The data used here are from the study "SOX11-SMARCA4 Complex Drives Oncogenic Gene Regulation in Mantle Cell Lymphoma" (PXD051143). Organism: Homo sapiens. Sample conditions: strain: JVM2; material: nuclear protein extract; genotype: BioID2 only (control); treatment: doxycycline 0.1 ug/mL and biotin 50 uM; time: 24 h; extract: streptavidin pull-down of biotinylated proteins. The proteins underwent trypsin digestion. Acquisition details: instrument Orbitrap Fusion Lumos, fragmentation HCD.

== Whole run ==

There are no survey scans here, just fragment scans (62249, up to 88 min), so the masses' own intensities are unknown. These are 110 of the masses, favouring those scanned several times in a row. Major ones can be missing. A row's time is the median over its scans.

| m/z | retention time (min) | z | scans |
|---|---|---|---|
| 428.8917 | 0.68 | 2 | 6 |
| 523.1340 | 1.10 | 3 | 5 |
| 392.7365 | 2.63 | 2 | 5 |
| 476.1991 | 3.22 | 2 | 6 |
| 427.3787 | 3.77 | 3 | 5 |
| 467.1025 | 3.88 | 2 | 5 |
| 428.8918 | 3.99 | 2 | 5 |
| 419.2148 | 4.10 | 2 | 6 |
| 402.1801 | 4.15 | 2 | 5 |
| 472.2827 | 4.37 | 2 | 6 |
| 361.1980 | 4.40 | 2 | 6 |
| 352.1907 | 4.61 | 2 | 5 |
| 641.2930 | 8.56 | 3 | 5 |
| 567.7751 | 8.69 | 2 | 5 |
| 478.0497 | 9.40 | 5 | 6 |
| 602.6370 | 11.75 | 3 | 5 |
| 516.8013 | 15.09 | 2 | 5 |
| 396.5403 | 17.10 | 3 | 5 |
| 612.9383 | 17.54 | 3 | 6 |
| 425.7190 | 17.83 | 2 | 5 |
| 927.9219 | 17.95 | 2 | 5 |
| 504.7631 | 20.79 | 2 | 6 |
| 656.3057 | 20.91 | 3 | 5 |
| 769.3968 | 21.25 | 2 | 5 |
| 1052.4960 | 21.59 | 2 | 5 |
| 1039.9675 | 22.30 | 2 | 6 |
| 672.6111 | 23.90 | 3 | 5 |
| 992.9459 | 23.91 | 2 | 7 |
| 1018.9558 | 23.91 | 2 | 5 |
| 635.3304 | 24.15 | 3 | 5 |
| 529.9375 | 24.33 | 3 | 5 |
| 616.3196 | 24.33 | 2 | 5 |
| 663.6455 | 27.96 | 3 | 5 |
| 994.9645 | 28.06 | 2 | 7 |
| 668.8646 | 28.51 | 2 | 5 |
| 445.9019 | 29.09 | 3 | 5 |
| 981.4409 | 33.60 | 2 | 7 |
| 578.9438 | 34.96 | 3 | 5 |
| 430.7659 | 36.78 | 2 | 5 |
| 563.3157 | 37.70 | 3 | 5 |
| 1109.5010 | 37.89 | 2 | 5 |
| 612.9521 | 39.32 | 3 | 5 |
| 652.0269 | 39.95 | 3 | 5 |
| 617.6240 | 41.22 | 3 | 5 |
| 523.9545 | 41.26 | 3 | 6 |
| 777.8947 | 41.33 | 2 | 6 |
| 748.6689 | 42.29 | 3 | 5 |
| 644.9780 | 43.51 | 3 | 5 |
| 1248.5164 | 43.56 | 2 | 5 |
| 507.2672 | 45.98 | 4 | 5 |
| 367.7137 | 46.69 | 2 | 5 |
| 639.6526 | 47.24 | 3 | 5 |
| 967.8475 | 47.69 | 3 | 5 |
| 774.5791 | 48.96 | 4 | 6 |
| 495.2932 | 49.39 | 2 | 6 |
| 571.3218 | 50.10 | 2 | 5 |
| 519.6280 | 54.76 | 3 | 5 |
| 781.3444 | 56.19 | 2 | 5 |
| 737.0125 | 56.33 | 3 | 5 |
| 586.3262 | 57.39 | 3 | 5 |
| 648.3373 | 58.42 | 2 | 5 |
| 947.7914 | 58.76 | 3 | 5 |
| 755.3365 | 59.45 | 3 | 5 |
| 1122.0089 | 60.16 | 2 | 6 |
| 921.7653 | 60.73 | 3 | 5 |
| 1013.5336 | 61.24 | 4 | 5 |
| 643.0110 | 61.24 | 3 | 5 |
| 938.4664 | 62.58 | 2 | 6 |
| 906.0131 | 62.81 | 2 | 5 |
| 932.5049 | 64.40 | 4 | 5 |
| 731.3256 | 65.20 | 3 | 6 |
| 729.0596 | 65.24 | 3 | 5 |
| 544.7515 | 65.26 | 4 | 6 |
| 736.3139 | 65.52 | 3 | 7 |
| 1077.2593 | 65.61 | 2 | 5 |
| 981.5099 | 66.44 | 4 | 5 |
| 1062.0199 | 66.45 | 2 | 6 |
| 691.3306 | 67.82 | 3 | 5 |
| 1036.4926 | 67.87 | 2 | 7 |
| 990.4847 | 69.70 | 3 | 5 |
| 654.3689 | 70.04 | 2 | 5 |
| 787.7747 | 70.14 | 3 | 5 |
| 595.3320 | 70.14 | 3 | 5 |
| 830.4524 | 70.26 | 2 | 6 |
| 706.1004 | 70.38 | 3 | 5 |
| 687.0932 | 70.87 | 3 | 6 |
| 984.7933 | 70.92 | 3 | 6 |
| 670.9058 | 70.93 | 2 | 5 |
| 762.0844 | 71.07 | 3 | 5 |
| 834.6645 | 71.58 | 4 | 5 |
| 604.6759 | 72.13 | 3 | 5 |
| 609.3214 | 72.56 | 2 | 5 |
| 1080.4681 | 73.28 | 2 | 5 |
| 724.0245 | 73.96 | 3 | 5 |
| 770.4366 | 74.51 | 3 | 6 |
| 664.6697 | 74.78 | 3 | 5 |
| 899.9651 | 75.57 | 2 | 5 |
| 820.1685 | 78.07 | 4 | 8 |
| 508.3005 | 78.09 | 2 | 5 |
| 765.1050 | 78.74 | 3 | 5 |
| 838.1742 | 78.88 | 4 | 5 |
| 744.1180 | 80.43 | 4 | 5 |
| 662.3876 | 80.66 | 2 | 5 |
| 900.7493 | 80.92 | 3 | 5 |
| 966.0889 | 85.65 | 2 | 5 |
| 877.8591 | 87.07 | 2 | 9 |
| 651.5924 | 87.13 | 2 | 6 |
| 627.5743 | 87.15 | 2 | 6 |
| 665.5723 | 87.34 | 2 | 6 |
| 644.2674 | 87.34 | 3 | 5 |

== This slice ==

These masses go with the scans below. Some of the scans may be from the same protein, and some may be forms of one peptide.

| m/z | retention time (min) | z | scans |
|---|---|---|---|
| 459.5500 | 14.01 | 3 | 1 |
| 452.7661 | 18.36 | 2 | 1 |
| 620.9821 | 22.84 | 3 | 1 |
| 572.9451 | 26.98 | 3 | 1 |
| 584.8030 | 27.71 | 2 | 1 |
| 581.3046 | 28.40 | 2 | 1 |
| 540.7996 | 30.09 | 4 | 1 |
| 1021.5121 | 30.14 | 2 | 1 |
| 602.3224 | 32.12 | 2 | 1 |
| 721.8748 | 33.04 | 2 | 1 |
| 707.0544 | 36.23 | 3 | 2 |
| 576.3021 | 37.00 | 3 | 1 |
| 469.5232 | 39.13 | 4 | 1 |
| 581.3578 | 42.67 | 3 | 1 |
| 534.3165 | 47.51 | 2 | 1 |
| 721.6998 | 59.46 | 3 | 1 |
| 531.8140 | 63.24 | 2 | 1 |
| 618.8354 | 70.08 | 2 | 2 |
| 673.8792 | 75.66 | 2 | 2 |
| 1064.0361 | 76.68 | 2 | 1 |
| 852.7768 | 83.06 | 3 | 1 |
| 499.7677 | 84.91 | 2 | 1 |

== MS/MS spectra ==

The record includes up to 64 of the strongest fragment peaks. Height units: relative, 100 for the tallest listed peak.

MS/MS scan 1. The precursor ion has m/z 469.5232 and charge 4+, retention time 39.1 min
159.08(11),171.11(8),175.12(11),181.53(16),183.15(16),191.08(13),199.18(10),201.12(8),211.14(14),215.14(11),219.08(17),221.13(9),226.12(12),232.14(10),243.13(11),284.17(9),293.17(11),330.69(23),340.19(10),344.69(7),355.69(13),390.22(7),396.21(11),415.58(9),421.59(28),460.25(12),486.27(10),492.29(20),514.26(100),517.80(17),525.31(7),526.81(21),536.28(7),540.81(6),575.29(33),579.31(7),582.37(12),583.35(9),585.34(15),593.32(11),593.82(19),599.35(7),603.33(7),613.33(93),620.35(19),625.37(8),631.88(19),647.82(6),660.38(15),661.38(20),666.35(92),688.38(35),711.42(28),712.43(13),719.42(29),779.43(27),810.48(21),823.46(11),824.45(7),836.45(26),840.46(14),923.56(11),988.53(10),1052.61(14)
Top candidate: VREEVPLELVEAHVKK
Confidence: 0.99
From: SWI/SNF complex subunit SMARCC1 (SMARCC1, Q92922)
Assignments: 582.37 = y5, 711.42 = y6, 810.48 = y7, 923.56 = y8, 1052.61 = y9, 526.81 = y9^2+, 583.35 = y10^2+, 631.88 = y11^2+, 421.59 = y11^3+, 514.26 = b4, 613.33 = b5, 355.69 = b6^2+, 823.46 = b7, 517.80 = y9-H2O^2+, 486.27 = a4, 585.34 = a5, 340.19 = int(PLE)
Probable second peptide in the scan: YTRPGLPTFSQEVLHK, 4+, precursor 469.00. Ions: 284.17 = y2, 575.29 = b5, 625.37 = y5, 688.38 = b6, 840.46 = y7

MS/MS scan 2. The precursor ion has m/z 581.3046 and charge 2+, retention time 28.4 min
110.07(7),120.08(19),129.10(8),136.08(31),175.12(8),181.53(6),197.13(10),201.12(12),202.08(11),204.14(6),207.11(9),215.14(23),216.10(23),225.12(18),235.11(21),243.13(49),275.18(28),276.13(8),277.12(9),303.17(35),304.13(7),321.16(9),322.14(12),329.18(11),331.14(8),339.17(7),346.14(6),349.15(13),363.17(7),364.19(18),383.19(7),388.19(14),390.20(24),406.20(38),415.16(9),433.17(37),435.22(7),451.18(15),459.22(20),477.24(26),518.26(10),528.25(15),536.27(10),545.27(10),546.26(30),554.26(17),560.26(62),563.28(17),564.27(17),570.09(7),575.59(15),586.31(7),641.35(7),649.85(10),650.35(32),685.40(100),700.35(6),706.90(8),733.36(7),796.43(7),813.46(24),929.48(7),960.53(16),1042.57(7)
Top candidate: NSFQPVNSLR
Confidence: 0.90
From: RNA-binding protein 5 (RBM5, P52756)
Assignments: 175.12 = y1, 685.40 = y6, 813.46 = y7, 960.53 = y8, 202.08 = b2, 349.15 = b3, 796.43 = y7-NH3, 331.14 = b3-H2O, 321.16 = a3, 120.08 = immonium F

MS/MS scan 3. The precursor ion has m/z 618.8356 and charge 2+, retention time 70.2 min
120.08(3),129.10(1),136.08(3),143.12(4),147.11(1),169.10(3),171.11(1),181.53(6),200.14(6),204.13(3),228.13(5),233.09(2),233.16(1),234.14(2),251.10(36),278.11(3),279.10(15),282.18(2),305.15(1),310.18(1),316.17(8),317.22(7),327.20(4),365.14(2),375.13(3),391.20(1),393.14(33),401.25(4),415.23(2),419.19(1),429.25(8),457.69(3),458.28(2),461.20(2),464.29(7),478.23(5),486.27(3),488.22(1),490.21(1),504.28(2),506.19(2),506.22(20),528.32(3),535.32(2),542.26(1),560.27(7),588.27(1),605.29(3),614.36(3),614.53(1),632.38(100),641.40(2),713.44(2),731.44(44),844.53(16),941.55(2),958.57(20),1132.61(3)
Top candidate: DYNLVPAFLGK
Confidence: 0.99
From: Transcriptional adapter 2-beta (TADA2B, Q86TJ2)
Assignments: 147.11 = y1, 204.13 = y2, 317.22 = y3, 464.29 = y4, 535.32 = y5, 632.38 = y6, 731.44 = y7, 844.53 = y8, 958.57 = y9, 279.10 = b2, 393.14 = b3, 506.22 = b4, 605.29 = b5, 129.10 = y1-H2O, 941.55 = y9-NH3, 375.13 = b3-H2O, 488.22 = b4-H2O, 588.27 = b5-NH3, 251.10 = a2, 365.14 = a3, 478.23 = a4, 143.12 = int(LG-CO), 169.10 = int(PA), 171.11 = int(LG), 200.14 = int(NL-CO), 228.13 = int(NL), 278.11 = int(YN), 316.17 = int(PAF), 327.20 = int(NLV), 391.20 = int(YNL), 415.23 = int(VPAF), 429.25 = int(PAFL), 486.27 = int(PAFLG), 120.08 = immonium F, 136.08 = immonium Y

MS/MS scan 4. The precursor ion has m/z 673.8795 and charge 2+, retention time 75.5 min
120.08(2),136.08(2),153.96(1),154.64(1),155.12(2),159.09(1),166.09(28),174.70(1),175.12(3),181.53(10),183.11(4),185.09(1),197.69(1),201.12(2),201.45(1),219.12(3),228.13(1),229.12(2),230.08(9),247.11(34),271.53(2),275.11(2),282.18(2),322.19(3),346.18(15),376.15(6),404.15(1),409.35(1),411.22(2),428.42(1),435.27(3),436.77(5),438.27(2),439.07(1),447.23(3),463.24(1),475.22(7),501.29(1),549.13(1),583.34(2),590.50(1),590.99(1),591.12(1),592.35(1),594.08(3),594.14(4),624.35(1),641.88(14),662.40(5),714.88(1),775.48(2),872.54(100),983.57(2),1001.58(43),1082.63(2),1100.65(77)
Top candidate: VM[Oxidation]VQ[Deamidated]PINLIFR
Confidence: 0.99
From: Small nuclear ribonucleoprotein E (SNRPE, P62304)
Assignments: 175.12 = y1, 322.19 = y2, 435.27 = y3, 662.40 = y5, 775.48 = y6, 872.54 = y7, 436.77 = y7^2+, 1001.58 = y8, 501.29 = y8^2+, 1100.65 = y9, 624.35 = y10^2+, 247.11 = b2, 346.18 = b3, 475.22 = b4, 592.35 = y10-CH4SO^2+, 183.11 = b2-CH4SO, 282.18 = b3-CH4SO, 411.22 = b4-CH4SO, 219.12 = a2, 447.23 = a4, 641.88 = precursor-CH4SO^2+, 201.12 = int(VQ[Deamidated]-CO), 228.13 = int(IN), 229.12 = int(VQ[Deamidated]), 376.15 = int(M[Oxidation]VQ[Deamidated]), 438.27 = int(PINL), 120.08 = immonium F

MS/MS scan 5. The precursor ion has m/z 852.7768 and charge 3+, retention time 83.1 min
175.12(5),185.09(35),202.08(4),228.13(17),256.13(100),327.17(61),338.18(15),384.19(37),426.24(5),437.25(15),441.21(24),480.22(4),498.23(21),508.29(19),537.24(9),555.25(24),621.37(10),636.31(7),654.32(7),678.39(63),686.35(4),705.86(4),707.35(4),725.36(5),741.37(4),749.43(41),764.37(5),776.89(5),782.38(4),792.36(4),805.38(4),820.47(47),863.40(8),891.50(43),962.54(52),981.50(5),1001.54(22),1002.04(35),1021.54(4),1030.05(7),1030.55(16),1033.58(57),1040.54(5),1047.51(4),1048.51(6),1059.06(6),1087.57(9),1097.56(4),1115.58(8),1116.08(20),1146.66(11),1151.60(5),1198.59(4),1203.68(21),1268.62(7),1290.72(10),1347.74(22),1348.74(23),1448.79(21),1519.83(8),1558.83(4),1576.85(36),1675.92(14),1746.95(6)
Top candidate: [Acetyl]-AAAAGGGGPGTAVGATGSGIAAAAAGLAVYR
Confidence: 0.99
From: SWI/SNF complex subunit SMARCC1 (SMARCC1, Q92922)
Assignments: 175.12 = y1, 338.18 = y2, 437.25 = y3, 508.29 = y4, 621.37 = y5, 678.39 = y6, 749.43 = y7, 820.47 = y8, 891.50 = y9, 962.54 = y10, 1033.58 = y11, 1146.66 = y12, 1203.68 = y13, 1290.72 = y14, 1347.74 = y15, 1448.79 = y16, 1519.83 = y17, 1576.85 = y18, 1675.92 = y19, 1746.95 = y20, 1001.54 = y23^2+, 1030.05 = y24^2+, 1115.58 = y27^2+, 185.09 = b2, 256.13 = b3, 327.17 = b4, 384.19 = b5, 441.21 = b6, 498.23 = b7, 555.25 = b8, 1558.83 = y18-H2O, 1021.54 = y24-NH3^2+, 480.22 = b7-H2O, 537.24 = b8-H2O, 792.36 = b11-H2O, 863.40 = b12-H2O, 228.13 = a3, 202.08 = int(GSG), 426.24 = int(PGTAV), 1002.04 = y23^2+ iso1, 1030.55 = y24^2+ iso1, 1116.08 = y27^2+ iso1, 1348.74 = y15 iso1

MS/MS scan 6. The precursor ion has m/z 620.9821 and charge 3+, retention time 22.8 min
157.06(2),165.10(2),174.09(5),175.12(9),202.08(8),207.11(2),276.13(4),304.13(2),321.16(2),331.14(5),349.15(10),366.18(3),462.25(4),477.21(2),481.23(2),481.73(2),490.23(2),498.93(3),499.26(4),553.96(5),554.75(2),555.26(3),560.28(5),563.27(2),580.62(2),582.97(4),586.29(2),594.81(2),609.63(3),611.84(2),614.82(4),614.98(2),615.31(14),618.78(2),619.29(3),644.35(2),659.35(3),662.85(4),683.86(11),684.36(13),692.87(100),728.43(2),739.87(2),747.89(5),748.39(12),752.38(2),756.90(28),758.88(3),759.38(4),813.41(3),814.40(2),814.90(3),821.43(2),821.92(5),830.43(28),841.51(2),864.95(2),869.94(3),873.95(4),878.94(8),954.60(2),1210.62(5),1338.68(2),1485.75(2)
Against scan 2, this peptide measures about 699.33 Da heavier. Recurring here: scan 2's b2, b3 and y1.
Top candidate: NSFQPVNSLREEERR
Confidence: 0.99
From: RNA-binding protein 5 (RBM5, P52756)
Assignments: 175.12 = y1, 594.81 = y9^2+, 644.35 = y10^2+, 692.87 = y11^2+, 756.90 = y12^2+, 830.43 = y13^2+, 553.96 = y13^3+, 873.95 = y14^2+, 582.97 = y14^3+, 202.08 = b2, 349.15 = b3, 477.21 = b4, 586.29 = y9-NH3^2+, 683.86 = y11-H2O^2+, 684.36 = y11-NH3^2+, 747.89 = y12-H2O^2+, 748.39 = y12-NH3^2+, 821.43 = y13-H2O^2+, 821.92 = y13-NH3^2+, 864.95 = y14-H2O^2+, 331.14 = b3-H2O, 174.09 = a2, 321.16 = a3, 614.98 = precursor-H2O^3+, 615.31 = precursor-NH3^3+, 276.13 = int(FQ)

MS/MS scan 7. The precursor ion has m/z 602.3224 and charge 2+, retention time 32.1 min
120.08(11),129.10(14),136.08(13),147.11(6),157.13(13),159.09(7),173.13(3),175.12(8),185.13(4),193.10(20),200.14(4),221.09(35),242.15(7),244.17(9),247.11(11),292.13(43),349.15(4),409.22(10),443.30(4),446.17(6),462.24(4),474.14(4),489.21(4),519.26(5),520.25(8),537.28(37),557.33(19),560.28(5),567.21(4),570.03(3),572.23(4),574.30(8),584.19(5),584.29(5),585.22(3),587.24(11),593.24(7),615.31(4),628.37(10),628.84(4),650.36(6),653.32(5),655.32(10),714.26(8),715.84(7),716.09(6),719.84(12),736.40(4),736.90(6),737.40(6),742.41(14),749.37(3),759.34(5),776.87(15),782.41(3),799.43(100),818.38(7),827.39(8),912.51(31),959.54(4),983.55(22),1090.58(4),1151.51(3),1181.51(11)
Top candidate: GYAIGNAPELAK
Confidence: 0.99
From: Ubiquitin carboxyl-terminal hydrolase BAP1 (BAP1, Q92560)
Assignments: 147.11 = y1, 557.33 = y5, 628.37 = y6, 742.41 = y7, 799.43 = y8, 912.51 = y9, 983.55 = y10, 221.09 = b2, 292.13 = b3, 462.24 = b5, 129.10 = y1-H2O, 200.14 = y2-H2O, 782.41 = y8-NH3, 193.10 = a2, 157.13 = int(AI-CO), 185.13 = int(AI), 242.15 = int(AIG), 136.08 = immonium Y

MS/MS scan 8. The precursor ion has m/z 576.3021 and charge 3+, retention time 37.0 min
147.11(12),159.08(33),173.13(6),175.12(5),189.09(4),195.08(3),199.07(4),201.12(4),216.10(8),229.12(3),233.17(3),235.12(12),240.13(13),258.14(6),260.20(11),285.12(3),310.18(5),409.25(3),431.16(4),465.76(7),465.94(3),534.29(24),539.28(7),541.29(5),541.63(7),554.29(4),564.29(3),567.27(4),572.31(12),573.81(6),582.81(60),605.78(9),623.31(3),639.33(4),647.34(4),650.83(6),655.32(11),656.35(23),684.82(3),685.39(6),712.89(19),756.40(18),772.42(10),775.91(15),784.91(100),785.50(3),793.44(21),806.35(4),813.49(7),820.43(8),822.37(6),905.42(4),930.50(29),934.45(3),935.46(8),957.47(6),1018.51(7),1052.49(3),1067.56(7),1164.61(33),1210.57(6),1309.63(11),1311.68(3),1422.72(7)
Top candidate: SAGSLFPHHGTFEVIK
Confidence: 0.99
From: Mediator of RNA polymerase II transcription subunit 17 (MED17, Q9NVC6)
Assignments: 147.11 = y1, 260.20 = y2, 793.44 = y7, 930.50 = y8, 465.76 = y8^2+, 1067.56 = y9, 534.29 = y9^2+, 1164.61 = y10, 582.81 = y10^2+, 1311.68 = y11, 656.35 = y11^2+, 712.89 = y12^2+, 756.40 = y13^2+, 784.91 = y14^2+, 820.43 = y15^2+, 159.08 = b2, 216.10 = b3, 934.45 = b9, 684.82 = b13^2+, 573.81 = y10-H2O^2+, 647.34 = y11-H2O^2+, 775.91 = y14-H2O^2+, 285.12 = b4-H2O, 173.13 = int(SL-CO), 201.12 = int(SL), 229.12 = int(EV), 235.12 = int(PH), 240.13 = int(GSL-H2O), 258.14 = int(GSL)
Probable second peptide in the scan: ESYSIYVYK, 2+, precursor 576.28. Ions: 310.18 = y2, 409.25 = y3, 572.31 = y4, 685.39 = y5, 772.42 = y6

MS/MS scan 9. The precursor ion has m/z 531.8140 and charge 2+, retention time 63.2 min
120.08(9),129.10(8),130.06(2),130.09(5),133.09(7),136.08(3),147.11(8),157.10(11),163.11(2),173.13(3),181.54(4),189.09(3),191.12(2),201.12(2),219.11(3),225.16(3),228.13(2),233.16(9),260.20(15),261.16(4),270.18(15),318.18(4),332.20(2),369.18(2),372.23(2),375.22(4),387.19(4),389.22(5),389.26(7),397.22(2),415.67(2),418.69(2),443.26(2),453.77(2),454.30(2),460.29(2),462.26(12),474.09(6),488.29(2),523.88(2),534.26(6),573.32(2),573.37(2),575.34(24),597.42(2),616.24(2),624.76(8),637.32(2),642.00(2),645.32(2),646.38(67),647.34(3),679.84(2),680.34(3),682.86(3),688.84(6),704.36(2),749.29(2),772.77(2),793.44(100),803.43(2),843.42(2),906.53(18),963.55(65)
Top candidate: VGLFALSDIK
Confidence: 0.99
From: Histone-lysine N-methyltransferase, H3 lysine-36 specific (NSD1, Q96L73)
Assignments: 147.11 = y1, 260.20 = y2, 375.22 = y3, 462.26 = y4, 575.34 = y5, 646.38 = y6, 793.44 = y7, 397.22 = y7^2+, 906.53 = y8, 453.77 = y8^2+, 963.55 = y9, 157.10 = b2, 270.18 = b3, 488.29 = b5, 803.43 = b8, 130.09 = y1-NH3, 129.10 = a2, 460.29 = a5, 173.13 = int(LS-CO), 191.12 = int(FA-CO), 201.12 = int(LS), 219.11 = int(FA), 233.16 = int(LF-CO), 261.16 = int(LF), 318.18 = int(GLF), 332.20 = int(LFA), 387.19 = int(ALSD), 389.22 = int(GLFA), 120.08 = immonium F

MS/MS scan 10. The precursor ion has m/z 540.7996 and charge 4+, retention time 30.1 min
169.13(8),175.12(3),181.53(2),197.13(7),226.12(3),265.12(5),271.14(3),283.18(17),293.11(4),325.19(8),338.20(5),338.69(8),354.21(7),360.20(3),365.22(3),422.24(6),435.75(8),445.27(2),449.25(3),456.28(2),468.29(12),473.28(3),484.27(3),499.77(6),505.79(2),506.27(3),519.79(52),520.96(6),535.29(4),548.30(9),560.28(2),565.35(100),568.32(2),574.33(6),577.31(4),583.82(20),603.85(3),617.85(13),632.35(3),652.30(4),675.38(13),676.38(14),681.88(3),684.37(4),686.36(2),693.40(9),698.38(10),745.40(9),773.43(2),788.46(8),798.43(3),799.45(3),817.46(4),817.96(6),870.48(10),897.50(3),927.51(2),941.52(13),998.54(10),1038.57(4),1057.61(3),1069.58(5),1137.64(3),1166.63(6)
Top candidate: AGPPVPASHIAPAPVQPPM[Carbamidomethyl]IR
Confidence: 0.40
From: AT-rich interactive domain-containing protein 1A (ARID1A, O14497), if the peptide is right
Assignments: 175.12 = y1, 798.43 = y6, 897.50 = y7, 449.25 = y7^2+, 226.12 = b3, 422.24 = b5, 927.51 = b10, 998.54 = b11, 499.77 = b11^2+, 548.30 = b12^2+, 1166.63 = b13, 583.82 = b13^2+, 632.35 = b14^2+, 681.88 = b15^2+

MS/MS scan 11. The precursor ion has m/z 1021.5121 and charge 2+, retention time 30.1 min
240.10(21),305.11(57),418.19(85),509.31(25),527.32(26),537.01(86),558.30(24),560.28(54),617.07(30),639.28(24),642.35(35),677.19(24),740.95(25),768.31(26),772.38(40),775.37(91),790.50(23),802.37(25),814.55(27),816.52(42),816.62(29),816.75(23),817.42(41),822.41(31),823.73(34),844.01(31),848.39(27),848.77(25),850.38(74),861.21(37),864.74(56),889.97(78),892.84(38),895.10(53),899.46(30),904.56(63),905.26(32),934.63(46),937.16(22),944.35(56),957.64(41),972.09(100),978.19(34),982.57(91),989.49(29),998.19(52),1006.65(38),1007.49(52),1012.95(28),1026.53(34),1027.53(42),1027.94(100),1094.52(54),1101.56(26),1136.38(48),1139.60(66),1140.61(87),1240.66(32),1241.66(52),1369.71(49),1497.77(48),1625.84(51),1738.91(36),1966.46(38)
Top candidate: GKVEIDQQQLTQQQLN[Deamidated]GN
Confidence: 0.70
Other contenders: GKVEIDQQQLTQ[Deamidated]QQLNGN [0.10]
From: PHD finger protein 6 (PHF6, Q8IWS0), if the peptide is right
Assignments under the best match: 305.11 = y3, 418.19 = y4, 802.37 = y7, 527.32 = b5, 642.35 = b6, 1026.53 = b9, 1139.60 = b10, 1240.66 = b11, 509.31 = b5-H2O, 1027.53 = b9 iso1, 1140.61 = b10 iso1

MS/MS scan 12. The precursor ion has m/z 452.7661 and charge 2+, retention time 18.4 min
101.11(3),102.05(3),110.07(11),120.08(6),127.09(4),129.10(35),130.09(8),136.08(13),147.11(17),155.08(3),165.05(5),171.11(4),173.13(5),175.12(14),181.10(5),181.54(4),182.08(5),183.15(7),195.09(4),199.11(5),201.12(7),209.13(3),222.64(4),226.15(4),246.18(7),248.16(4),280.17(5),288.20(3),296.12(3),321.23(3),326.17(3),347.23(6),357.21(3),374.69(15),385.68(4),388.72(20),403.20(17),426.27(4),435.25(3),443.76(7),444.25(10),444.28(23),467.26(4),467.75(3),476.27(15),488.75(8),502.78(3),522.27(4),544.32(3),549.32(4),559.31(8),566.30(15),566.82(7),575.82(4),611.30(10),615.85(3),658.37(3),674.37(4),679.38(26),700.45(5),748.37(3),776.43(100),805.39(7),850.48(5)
Top candidate: KPLDLYR
Confidence: 0.85
From: AT-rich interactive domain-containing protein 1A (ARID1A, O14497)
Assignments: 175.12 = y1, 566.30 = y4, 679.38 = y5, 776.43 = y6, 388.72 = y6^2+, 226.15 = b2, 209.13 = b2-NH3, 321.23 = b3-H2O, 101.11 = a1, 443.76 = precursor-H2O^2+, 444.25 = precursor-NH3^2+, 326.17 = int(PLD), 136.08 = immonium Y

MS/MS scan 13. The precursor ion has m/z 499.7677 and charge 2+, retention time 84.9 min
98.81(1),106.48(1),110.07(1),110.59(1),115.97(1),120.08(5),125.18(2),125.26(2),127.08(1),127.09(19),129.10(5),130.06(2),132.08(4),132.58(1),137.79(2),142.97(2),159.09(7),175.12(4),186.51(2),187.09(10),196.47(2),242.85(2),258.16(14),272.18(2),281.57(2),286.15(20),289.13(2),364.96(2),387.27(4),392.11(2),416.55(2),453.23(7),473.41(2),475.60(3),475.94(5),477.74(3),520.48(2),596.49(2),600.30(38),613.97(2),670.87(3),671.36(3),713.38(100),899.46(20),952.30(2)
Top candidate: VWLFFMR
Confidence: 0.99
From: Pre-mRNA-processing-splicing factor 8 (PRPF8, Q6P2Q9)
Assignments: 175.12 = y1, 453.23 = y3, 600.30 = y4, 713.38 = y5, 899.46 = y6, 286.15 = b2, 289.13 = y2-NH3, 258.16 = a2, 120.08 = immonium F, 159.09 = immonium W

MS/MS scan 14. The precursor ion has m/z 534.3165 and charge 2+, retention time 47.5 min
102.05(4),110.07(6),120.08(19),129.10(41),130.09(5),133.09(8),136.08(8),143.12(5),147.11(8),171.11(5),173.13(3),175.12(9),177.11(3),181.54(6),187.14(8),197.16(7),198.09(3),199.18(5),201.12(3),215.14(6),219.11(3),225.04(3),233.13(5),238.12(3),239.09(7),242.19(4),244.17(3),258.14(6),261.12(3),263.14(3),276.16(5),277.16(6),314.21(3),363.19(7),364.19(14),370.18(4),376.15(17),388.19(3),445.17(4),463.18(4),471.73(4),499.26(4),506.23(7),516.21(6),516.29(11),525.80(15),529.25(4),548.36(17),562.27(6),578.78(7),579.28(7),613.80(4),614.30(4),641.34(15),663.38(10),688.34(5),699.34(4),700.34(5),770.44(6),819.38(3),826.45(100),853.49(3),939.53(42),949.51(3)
Top candidate: KIYDFLIR
Confidence: 0.99
From: Transcriptional adapter 2-alpha (TADA2A, O75478)
Assignments: 175.12 = y1, 548.36 = y4, 663.38 = y5, 826.45 = y6, 939.53 = y7, 242.19 = b2, 525.80 = precursor-NH3^2+, 120.08 = immonium F, 136.08 = immonium Y

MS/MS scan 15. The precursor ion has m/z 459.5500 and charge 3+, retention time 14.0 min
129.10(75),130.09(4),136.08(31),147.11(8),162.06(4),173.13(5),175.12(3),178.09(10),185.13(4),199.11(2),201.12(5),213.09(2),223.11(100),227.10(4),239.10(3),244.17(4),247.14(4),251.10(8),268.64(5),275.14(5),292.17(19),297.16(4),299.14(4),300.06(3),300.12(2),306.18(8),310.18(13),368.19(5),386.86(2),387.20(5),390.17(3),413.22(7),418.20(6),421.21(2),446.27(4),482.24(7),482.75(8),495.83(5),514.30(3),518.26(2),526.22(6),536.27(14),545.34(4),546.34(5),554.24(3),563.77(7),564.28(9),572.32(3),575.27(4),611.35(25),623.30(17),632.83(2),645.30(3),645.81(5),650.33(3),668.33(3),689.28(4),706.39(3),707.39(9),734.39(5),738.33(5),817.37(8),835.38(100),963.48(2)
Top candidate: SYYKPDSPEYK
Confidence: 0.99
From: Protein polybromo-1 (PBRM1, Q86U86)
Assignments: 147.11 = y1, 310.18 = y2, 536.27 = y4, 268.64 = y4^2+, 623.30 = y5, 738.33 = y6, 835.38 = y7, 418.20 = y7^2+, 963.48 = y8, 482.24 = y8^2+, 563.77 = y9^2+, 645.30 = y10^2+, 251.10 = b2, 129.10 = y1-H2O, 130.09 = y1-NH3, 292.17 = y2-H2O, 421.21 = y3-H2O, 518.26 = y4-H2O, 817.37 = y7-H2O, 223.11 = a2, 199.11 = int(PE-CO), 213.09 = int(PD), 227.10 = int(PE), 300.12 = int(PDS), 390.17 = int(PEY), 526.22 = int(PDSPE), 689.28 = int(PDSPEY), 136.08 = immonium Y, 482.75 = y8^2+ iso1, 564.28 = y9^2+ iso1
Probable second peptide in the scan: AQAAAPASVPAQAPK, 3+, precursor 459.92. Ions: 244.17 = y2, 413.22 = b5, 514.30 = y5, 611.35 = y6, 668.33 = b8

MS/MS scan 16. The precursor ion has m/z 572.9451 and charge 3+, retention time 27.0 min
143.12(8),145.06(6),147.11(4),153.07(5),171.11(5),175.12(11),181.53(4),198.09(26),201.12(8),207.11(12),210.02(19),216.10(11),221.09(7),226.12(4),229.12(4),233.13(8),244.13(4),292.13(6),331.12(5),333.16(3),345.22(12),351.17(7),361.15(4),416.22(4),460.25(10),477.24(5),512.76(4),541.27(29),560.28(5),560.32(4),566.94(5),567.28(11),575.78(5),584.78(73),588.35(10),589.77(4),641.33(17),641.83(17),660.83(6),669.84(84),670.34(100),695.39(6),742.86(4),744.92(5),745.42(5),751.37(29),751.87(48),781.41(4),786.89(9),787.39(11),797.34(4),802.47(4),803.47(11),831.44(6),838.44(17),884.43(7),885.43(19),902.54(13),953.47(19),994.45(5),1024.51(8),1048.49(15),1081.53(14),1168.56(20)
Top candidate: GSAYGLSGADSYKDAVR
Confidence: 0.99
From: RNA-binding protein 5 (RBM5, P52756)
Assignments: 175.12 = y1, 345.22 = y3, 460.25 = y4, 588.35 = y5, 838.44 = y7, 953.47 = y8, 477.24 = y8^2+, 1024.51 = y9, 512.76 = y9^2+, 1081.53 = y10, 541.27 = y10^2+, 1168.56 = y11, 584.78 = y11^2+, 641.33 = y12^2+, 669.84 = y13^2+, 751.37 = y14^2+, 786.89 = y15^2+, 145.06 = b2, 216.10 = b3, 575.78 = y11-H2O^2+, 660.83 = y13-H2O^2+, 742.86 = y14-NH3^2+, 198.09 = b3-H2O, 361.15 = b4-H2O, 566.94 = precursor-H2O^3+, 143.12 = int(GL-CO), 171.11 = int(GL), 201.12 = int(LS), 221.09 = int(YG), 244.13 = int(KD), 292.13 = int(AYG), 331.12 = int(SGAD), 641.83 = y12^2+ iso1, 670.34 = y13^2+ iso1, 751.87 = y14^2+ iso1, 787.39 = y15^2+ iso1

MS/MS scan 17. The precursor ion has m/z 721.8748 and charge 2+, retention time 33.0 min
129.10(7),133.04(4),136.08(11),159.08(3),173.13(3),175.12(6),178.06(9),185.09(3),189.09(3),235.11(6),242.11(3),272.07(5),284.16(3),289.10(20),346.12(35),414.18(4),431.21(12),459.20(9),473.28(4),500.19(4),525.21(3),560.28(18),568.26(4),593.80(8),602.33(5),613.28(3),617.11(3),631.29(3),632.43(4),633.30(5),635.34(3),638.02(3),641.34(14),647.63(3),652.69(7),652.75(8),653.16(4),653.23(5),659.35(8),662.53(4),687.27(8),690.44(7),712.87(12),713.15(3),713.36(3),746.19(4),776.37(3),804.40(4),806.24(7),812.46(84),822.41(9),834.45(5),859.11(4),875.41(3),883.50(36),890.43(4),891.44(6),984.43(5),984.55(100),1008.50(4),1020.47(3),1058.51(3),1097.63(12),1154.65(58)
Top candidate: C[Carbamidomethyl]QGITAPIEAQVR
Confidence: 0.99
From: RNA-binding protein 5 (RBM5, P52756)
Assignments: 175.12 = y1, 473.28 = y4, 602.33 = y5, 812.46 = y7, 883.50 = y8, 984.55 = y9, 1097.63 = y10, 1154.65 = y11, 289.10 = b2, 346.12 = b3, 459.20 = b4, 631.29 = b6, 272.07 = b2-NH3, 613.28 = b6-H2O, 133.04 = a1, 431.21 = a4, 712.87 = precursor-H2O^2+, 713.36 = precursor-NH3^2+

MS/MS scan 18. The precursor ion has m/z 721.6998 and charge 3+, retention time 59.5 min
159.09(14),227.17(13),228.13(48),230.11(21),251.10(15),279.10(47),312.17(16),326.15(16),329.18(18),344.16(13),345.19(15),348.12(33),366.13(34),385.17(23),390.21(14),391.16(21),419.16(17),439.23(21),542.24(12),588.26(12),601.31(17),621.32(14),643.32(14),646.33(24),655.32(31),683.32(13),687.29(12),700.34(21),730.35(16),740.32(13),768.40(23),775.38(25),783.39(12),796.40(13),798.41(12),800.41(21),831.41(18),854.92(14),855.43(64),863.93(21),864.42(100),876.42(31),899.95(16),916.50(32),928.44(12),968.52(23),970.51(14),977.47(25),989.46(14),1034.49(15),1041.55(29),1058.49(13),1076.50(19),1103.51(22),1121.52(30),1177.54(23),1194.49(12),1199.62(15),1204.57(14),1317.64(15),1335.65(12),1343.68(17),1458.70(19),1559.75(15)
Top candidate: M[Oxidation]PSGIKTNIKSASMHPYQR with an M+1 precursor
Confidence: 0.45
From: Mediator of RNA polymerase II transcription subunit 8 (MED8, Q96G25), if the peptide is right
Assignments: 700.34 = y5, 831.41 = y6, 989.46 = y8, 1076.50 = y9, 1204.57 = y10, 800.41 = b15^2+, 683.32 = y5-NH3, 1058.49 = y9-H2O

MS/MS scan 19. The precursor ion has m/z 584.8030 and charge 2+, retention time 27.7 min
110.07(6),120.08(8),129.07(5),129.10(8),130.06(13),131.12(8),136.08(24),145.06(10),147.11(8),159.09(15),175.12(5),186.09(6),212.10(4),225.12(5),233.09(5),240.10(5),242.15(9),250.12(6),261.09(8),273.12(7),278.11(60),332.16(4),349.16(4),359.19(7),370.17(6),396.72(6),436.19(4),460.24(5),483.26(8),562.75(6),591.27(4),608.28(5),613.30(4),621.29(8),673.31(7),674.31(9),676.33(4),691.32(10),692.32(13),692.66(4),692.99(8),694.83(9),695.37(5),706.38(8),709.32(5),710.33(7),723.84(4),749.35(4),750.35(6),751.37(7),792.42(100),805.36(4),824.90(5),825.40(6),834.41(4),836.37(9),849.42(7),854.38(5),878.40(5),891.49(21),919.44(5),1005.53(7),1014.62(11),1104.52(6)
Top candidate: YNVPNSAIYK
Confidence: 0.99
From: Protein polybromo-1 (PBRM1, Q86U86)
Assignments: 147.11 = y1, 695.37 = y6, 792.42 = y7, 396.72 = y7^2+, 891.49 = y8, 1005.53 = y9, 278.11 = b2, 129.10 = y1-H2O, 261.09 = b2-NH3, 250.12 = a2, 212.10 = int(PN), 273.12 = int(NSA), 370.17 = int(PNSA), 483.26 = int(PNSAI), 136.08 = immonium Y

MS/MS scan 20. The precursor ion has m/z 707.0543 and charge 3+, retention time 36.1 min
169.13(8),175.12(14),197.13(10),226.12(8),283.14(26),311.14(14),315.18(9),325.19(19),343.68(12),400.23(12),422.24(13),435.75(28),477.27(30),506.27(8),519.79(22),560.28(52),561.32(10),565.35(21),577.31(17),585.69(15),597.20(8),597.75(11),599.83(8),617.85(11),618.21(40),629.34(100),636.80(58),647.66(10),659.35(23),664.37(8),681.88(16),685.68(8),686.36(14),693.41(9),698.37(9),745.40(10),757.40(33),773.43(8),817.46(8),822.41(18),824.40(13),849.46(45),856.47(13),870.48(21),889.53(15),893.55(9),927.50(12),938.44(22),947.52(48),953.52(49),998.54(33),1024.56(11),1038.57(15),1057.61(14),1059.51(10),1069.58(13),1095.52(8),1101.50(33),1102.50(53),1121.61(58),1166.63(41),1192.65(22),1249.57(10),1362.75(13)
Top candidate: AGPPVPASHIAPAPVQPPM[Oxidation]IR
Confidence: 0.99
From: AT-rich interactive domain-containing protein 1A (ARID1A, O14497)
Assignments: 175.12 = y1, 629.34 = y5, 315.18 = y5^2+, 757.40 = y6, 856.47 = y7, 953.52 = y8, 477.27 = y8^2+, 1024.56 = y9, 1121.61 = y10, 561.32 = y10^2+, 1192.65 = y11, 849.46 = y16^2+, 947.52 = y18^2+, 664.37 = y19^3+, 226.12 = b3, 422.24 = b5, 927.50 = b10, 998.54 = b11, 1166.63 = b13, 1362.75 = b15, 681.88 = b15^2+, 565.35 = y5-CH4SO, 693.41 = y6-CH4SO, 889.53 = y8-CH4SO, 1057.61 = y10-CH4SO, 817.46 = y16-CH4SO^2+, 659.35 = b8-H2O, 169.13 = int(PV-CO), 197.13 = int(PV), 325.19 = int(PVQ), 506.27 = int(PASHI), 577.31 = int(PASHIA)

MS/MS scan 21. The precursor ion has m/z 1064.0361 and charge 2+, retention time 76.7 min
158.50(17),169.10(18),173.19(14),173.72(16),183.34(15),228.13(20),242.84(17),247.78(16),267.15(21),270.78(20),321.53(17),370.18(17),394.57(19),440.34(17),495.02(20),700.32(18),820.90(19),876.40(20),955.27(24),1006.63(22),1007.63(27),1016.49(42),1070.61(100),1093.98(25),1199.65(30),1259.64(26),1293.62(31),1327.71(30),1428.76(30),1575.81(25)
Top candidate: FFQEFTQEPLVEIEGVSK
Confidence: 0.90
From: Zinc finger protein 131 (ZNF131, P52739)
Assignments: 1070.61 = y10, 1199.65 = y11, 1327.71 = y12, 1428.76 = y13, 267.15 = a2

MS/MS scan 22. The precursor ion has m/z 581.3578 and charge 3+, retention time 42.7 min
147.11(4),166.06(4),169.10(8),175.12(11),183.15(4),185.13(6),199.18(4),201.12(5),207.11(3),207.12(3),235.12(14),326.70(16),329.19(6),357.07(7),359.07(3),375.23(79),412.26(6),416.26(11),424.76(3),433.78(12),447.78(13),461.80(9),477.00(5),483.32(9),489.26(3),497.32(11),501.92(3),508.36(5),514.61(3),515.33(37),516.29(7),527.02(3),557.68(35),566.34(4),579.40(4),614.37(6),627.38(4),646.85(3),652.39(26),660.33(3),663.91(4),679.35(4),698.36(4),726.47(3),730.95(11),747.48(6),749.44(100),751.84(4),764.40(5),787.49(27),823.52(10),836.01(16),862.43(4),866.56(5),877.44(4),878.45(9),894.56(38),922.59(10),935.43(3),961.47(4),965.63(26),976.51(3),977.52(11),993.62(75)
Top candidate: APILR[Dimethyl]PAFVPHVLQR
Confidence: 0.85
From: RNA-binding protein 42 (RBM42, Q9BTD8)
Assignments: 175.12 = y1, 416.26 = y3, 515.33 = y4, 652.39 = y5, 326.70 = y5^2+, 749.44 = y6, 375.23 = y6^2+, 424.76 = y7^2+, 730.95 = y12^2+, 787.49 = y13^2+, 836.01 = y14^2+, 557.68 = y14^3+, 169.10 = b2, 579.40 = b5, 747.48 = b7, 894.56 = b8, 447.78 = b8^2+, 993.62 = b9, 497.32 = b9^2+, 614.37 = b11^2+, 663.91 = b12^2+, 866.56 = a8, 965.63 = a9, 207.12 = int(PH-CO), 235.12 = int(PH), 508.36 = int(PILR[Dimethyl])

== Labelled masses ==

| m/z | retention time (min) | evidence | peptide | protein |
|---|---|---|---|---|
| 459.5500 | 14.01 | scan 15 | SYYKPDSPEYK | PBRM1 |
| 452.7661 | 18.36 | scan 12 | KPLDLYR | ARID1A |
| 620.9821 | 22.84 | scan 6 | NSFQPVNSLREEERR | RBM5 |
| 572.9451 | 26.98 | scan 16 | GSAYGLSGADSYKDAVR | RBM5 |
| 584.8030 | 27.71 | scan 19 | YNVPNSAIYK | PBRM1 |
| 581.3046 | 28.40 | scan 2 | NSFQPVNSLR | RBM5 |
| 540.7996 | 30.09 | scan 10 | AGPPVPASHIAPAPVQPPM[Carbamidomethyl]IR (only a guess) | ARID1A, if the peptide is right |
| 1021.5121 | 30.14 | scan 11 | GKVEIDQQQLTQQQLN[Deamidated]GN (uncertain) | PHF6, if the peptide is right |
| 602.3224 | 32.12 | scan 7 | GYAIGNAPELAK | BAP1 |
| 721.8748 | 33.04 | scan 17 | C[Carbamidomethyl]QGITAPIEAQVR | RBM5 |
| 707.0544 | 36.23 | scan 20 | AGPPVPASHIAPAPVQPPM[Oxidation]IR | ARID1A |
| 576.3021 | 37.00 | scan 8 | SAGSLFPHHGTFEVIK | MED17 |
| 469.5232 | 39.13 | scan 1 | VREEVPLELVEAHVKK | SMARCC1 |
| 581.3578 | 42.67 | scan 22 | APILR[Dimethyl]PAFVPHVLQR | RBM42 |
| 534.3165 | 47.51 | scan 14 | KIYDFLIR | TADA2A |
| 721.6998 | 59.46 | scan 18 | M[Oxidation]PSGIKTNIKSASMHPYQR with an M+1 precursor (only a guess) | MED8, if the peptide is right |
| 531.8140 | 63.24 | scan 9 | VGLFALSDIK | NSD1 |
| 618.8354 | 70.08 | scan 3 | DYNLVPAFLGK | TADA2B |
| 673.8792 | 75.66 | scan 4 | VM[Oxidation]VQ[Deamidated]PINLIFR | SNRPE |
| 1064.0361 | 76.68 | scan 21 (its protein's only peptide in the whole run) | FFQEFTQEPLVEIEGVSK | ZNF131 (rests on one peptide) |
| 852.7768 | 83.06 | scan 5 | [Acetyl]-AAAAGGGGPGTAVGATGSGIAAAAAGLAVYR | SMARCC1 |
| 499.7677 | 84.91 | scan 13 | VWLFFMR | PRPF8 |

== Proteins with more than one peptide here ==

- Scans 1 and 5: 2 peptides of SWI/SNF complex subunit SMARCC1 (SMARCC1, Q92922). These scans cover residues 2-32 and 725-740 of its 1105 residues.
- Scans 2, 6, 16 and 17: 4 peptides of RNA-binding protein 5 (RBM5, P52756). These scans cover residues 560-574, 766-778 and 788-804 of its 815 residues.
- Scans 12 and 20: 2 peptides of AT-rich interactive domain-containing protein 1A (ARID1A, O14497). These scans cover residues 1047-1053 and 1616-1636 of its 2285 residues. Scan 10 may belong here too.
- Scans 15 and 19: 2 peptides of Protein polybromo-1 (PBRM1, Q86U86). These scans cover residues 125-135 and 462-471 of its 1689 residues.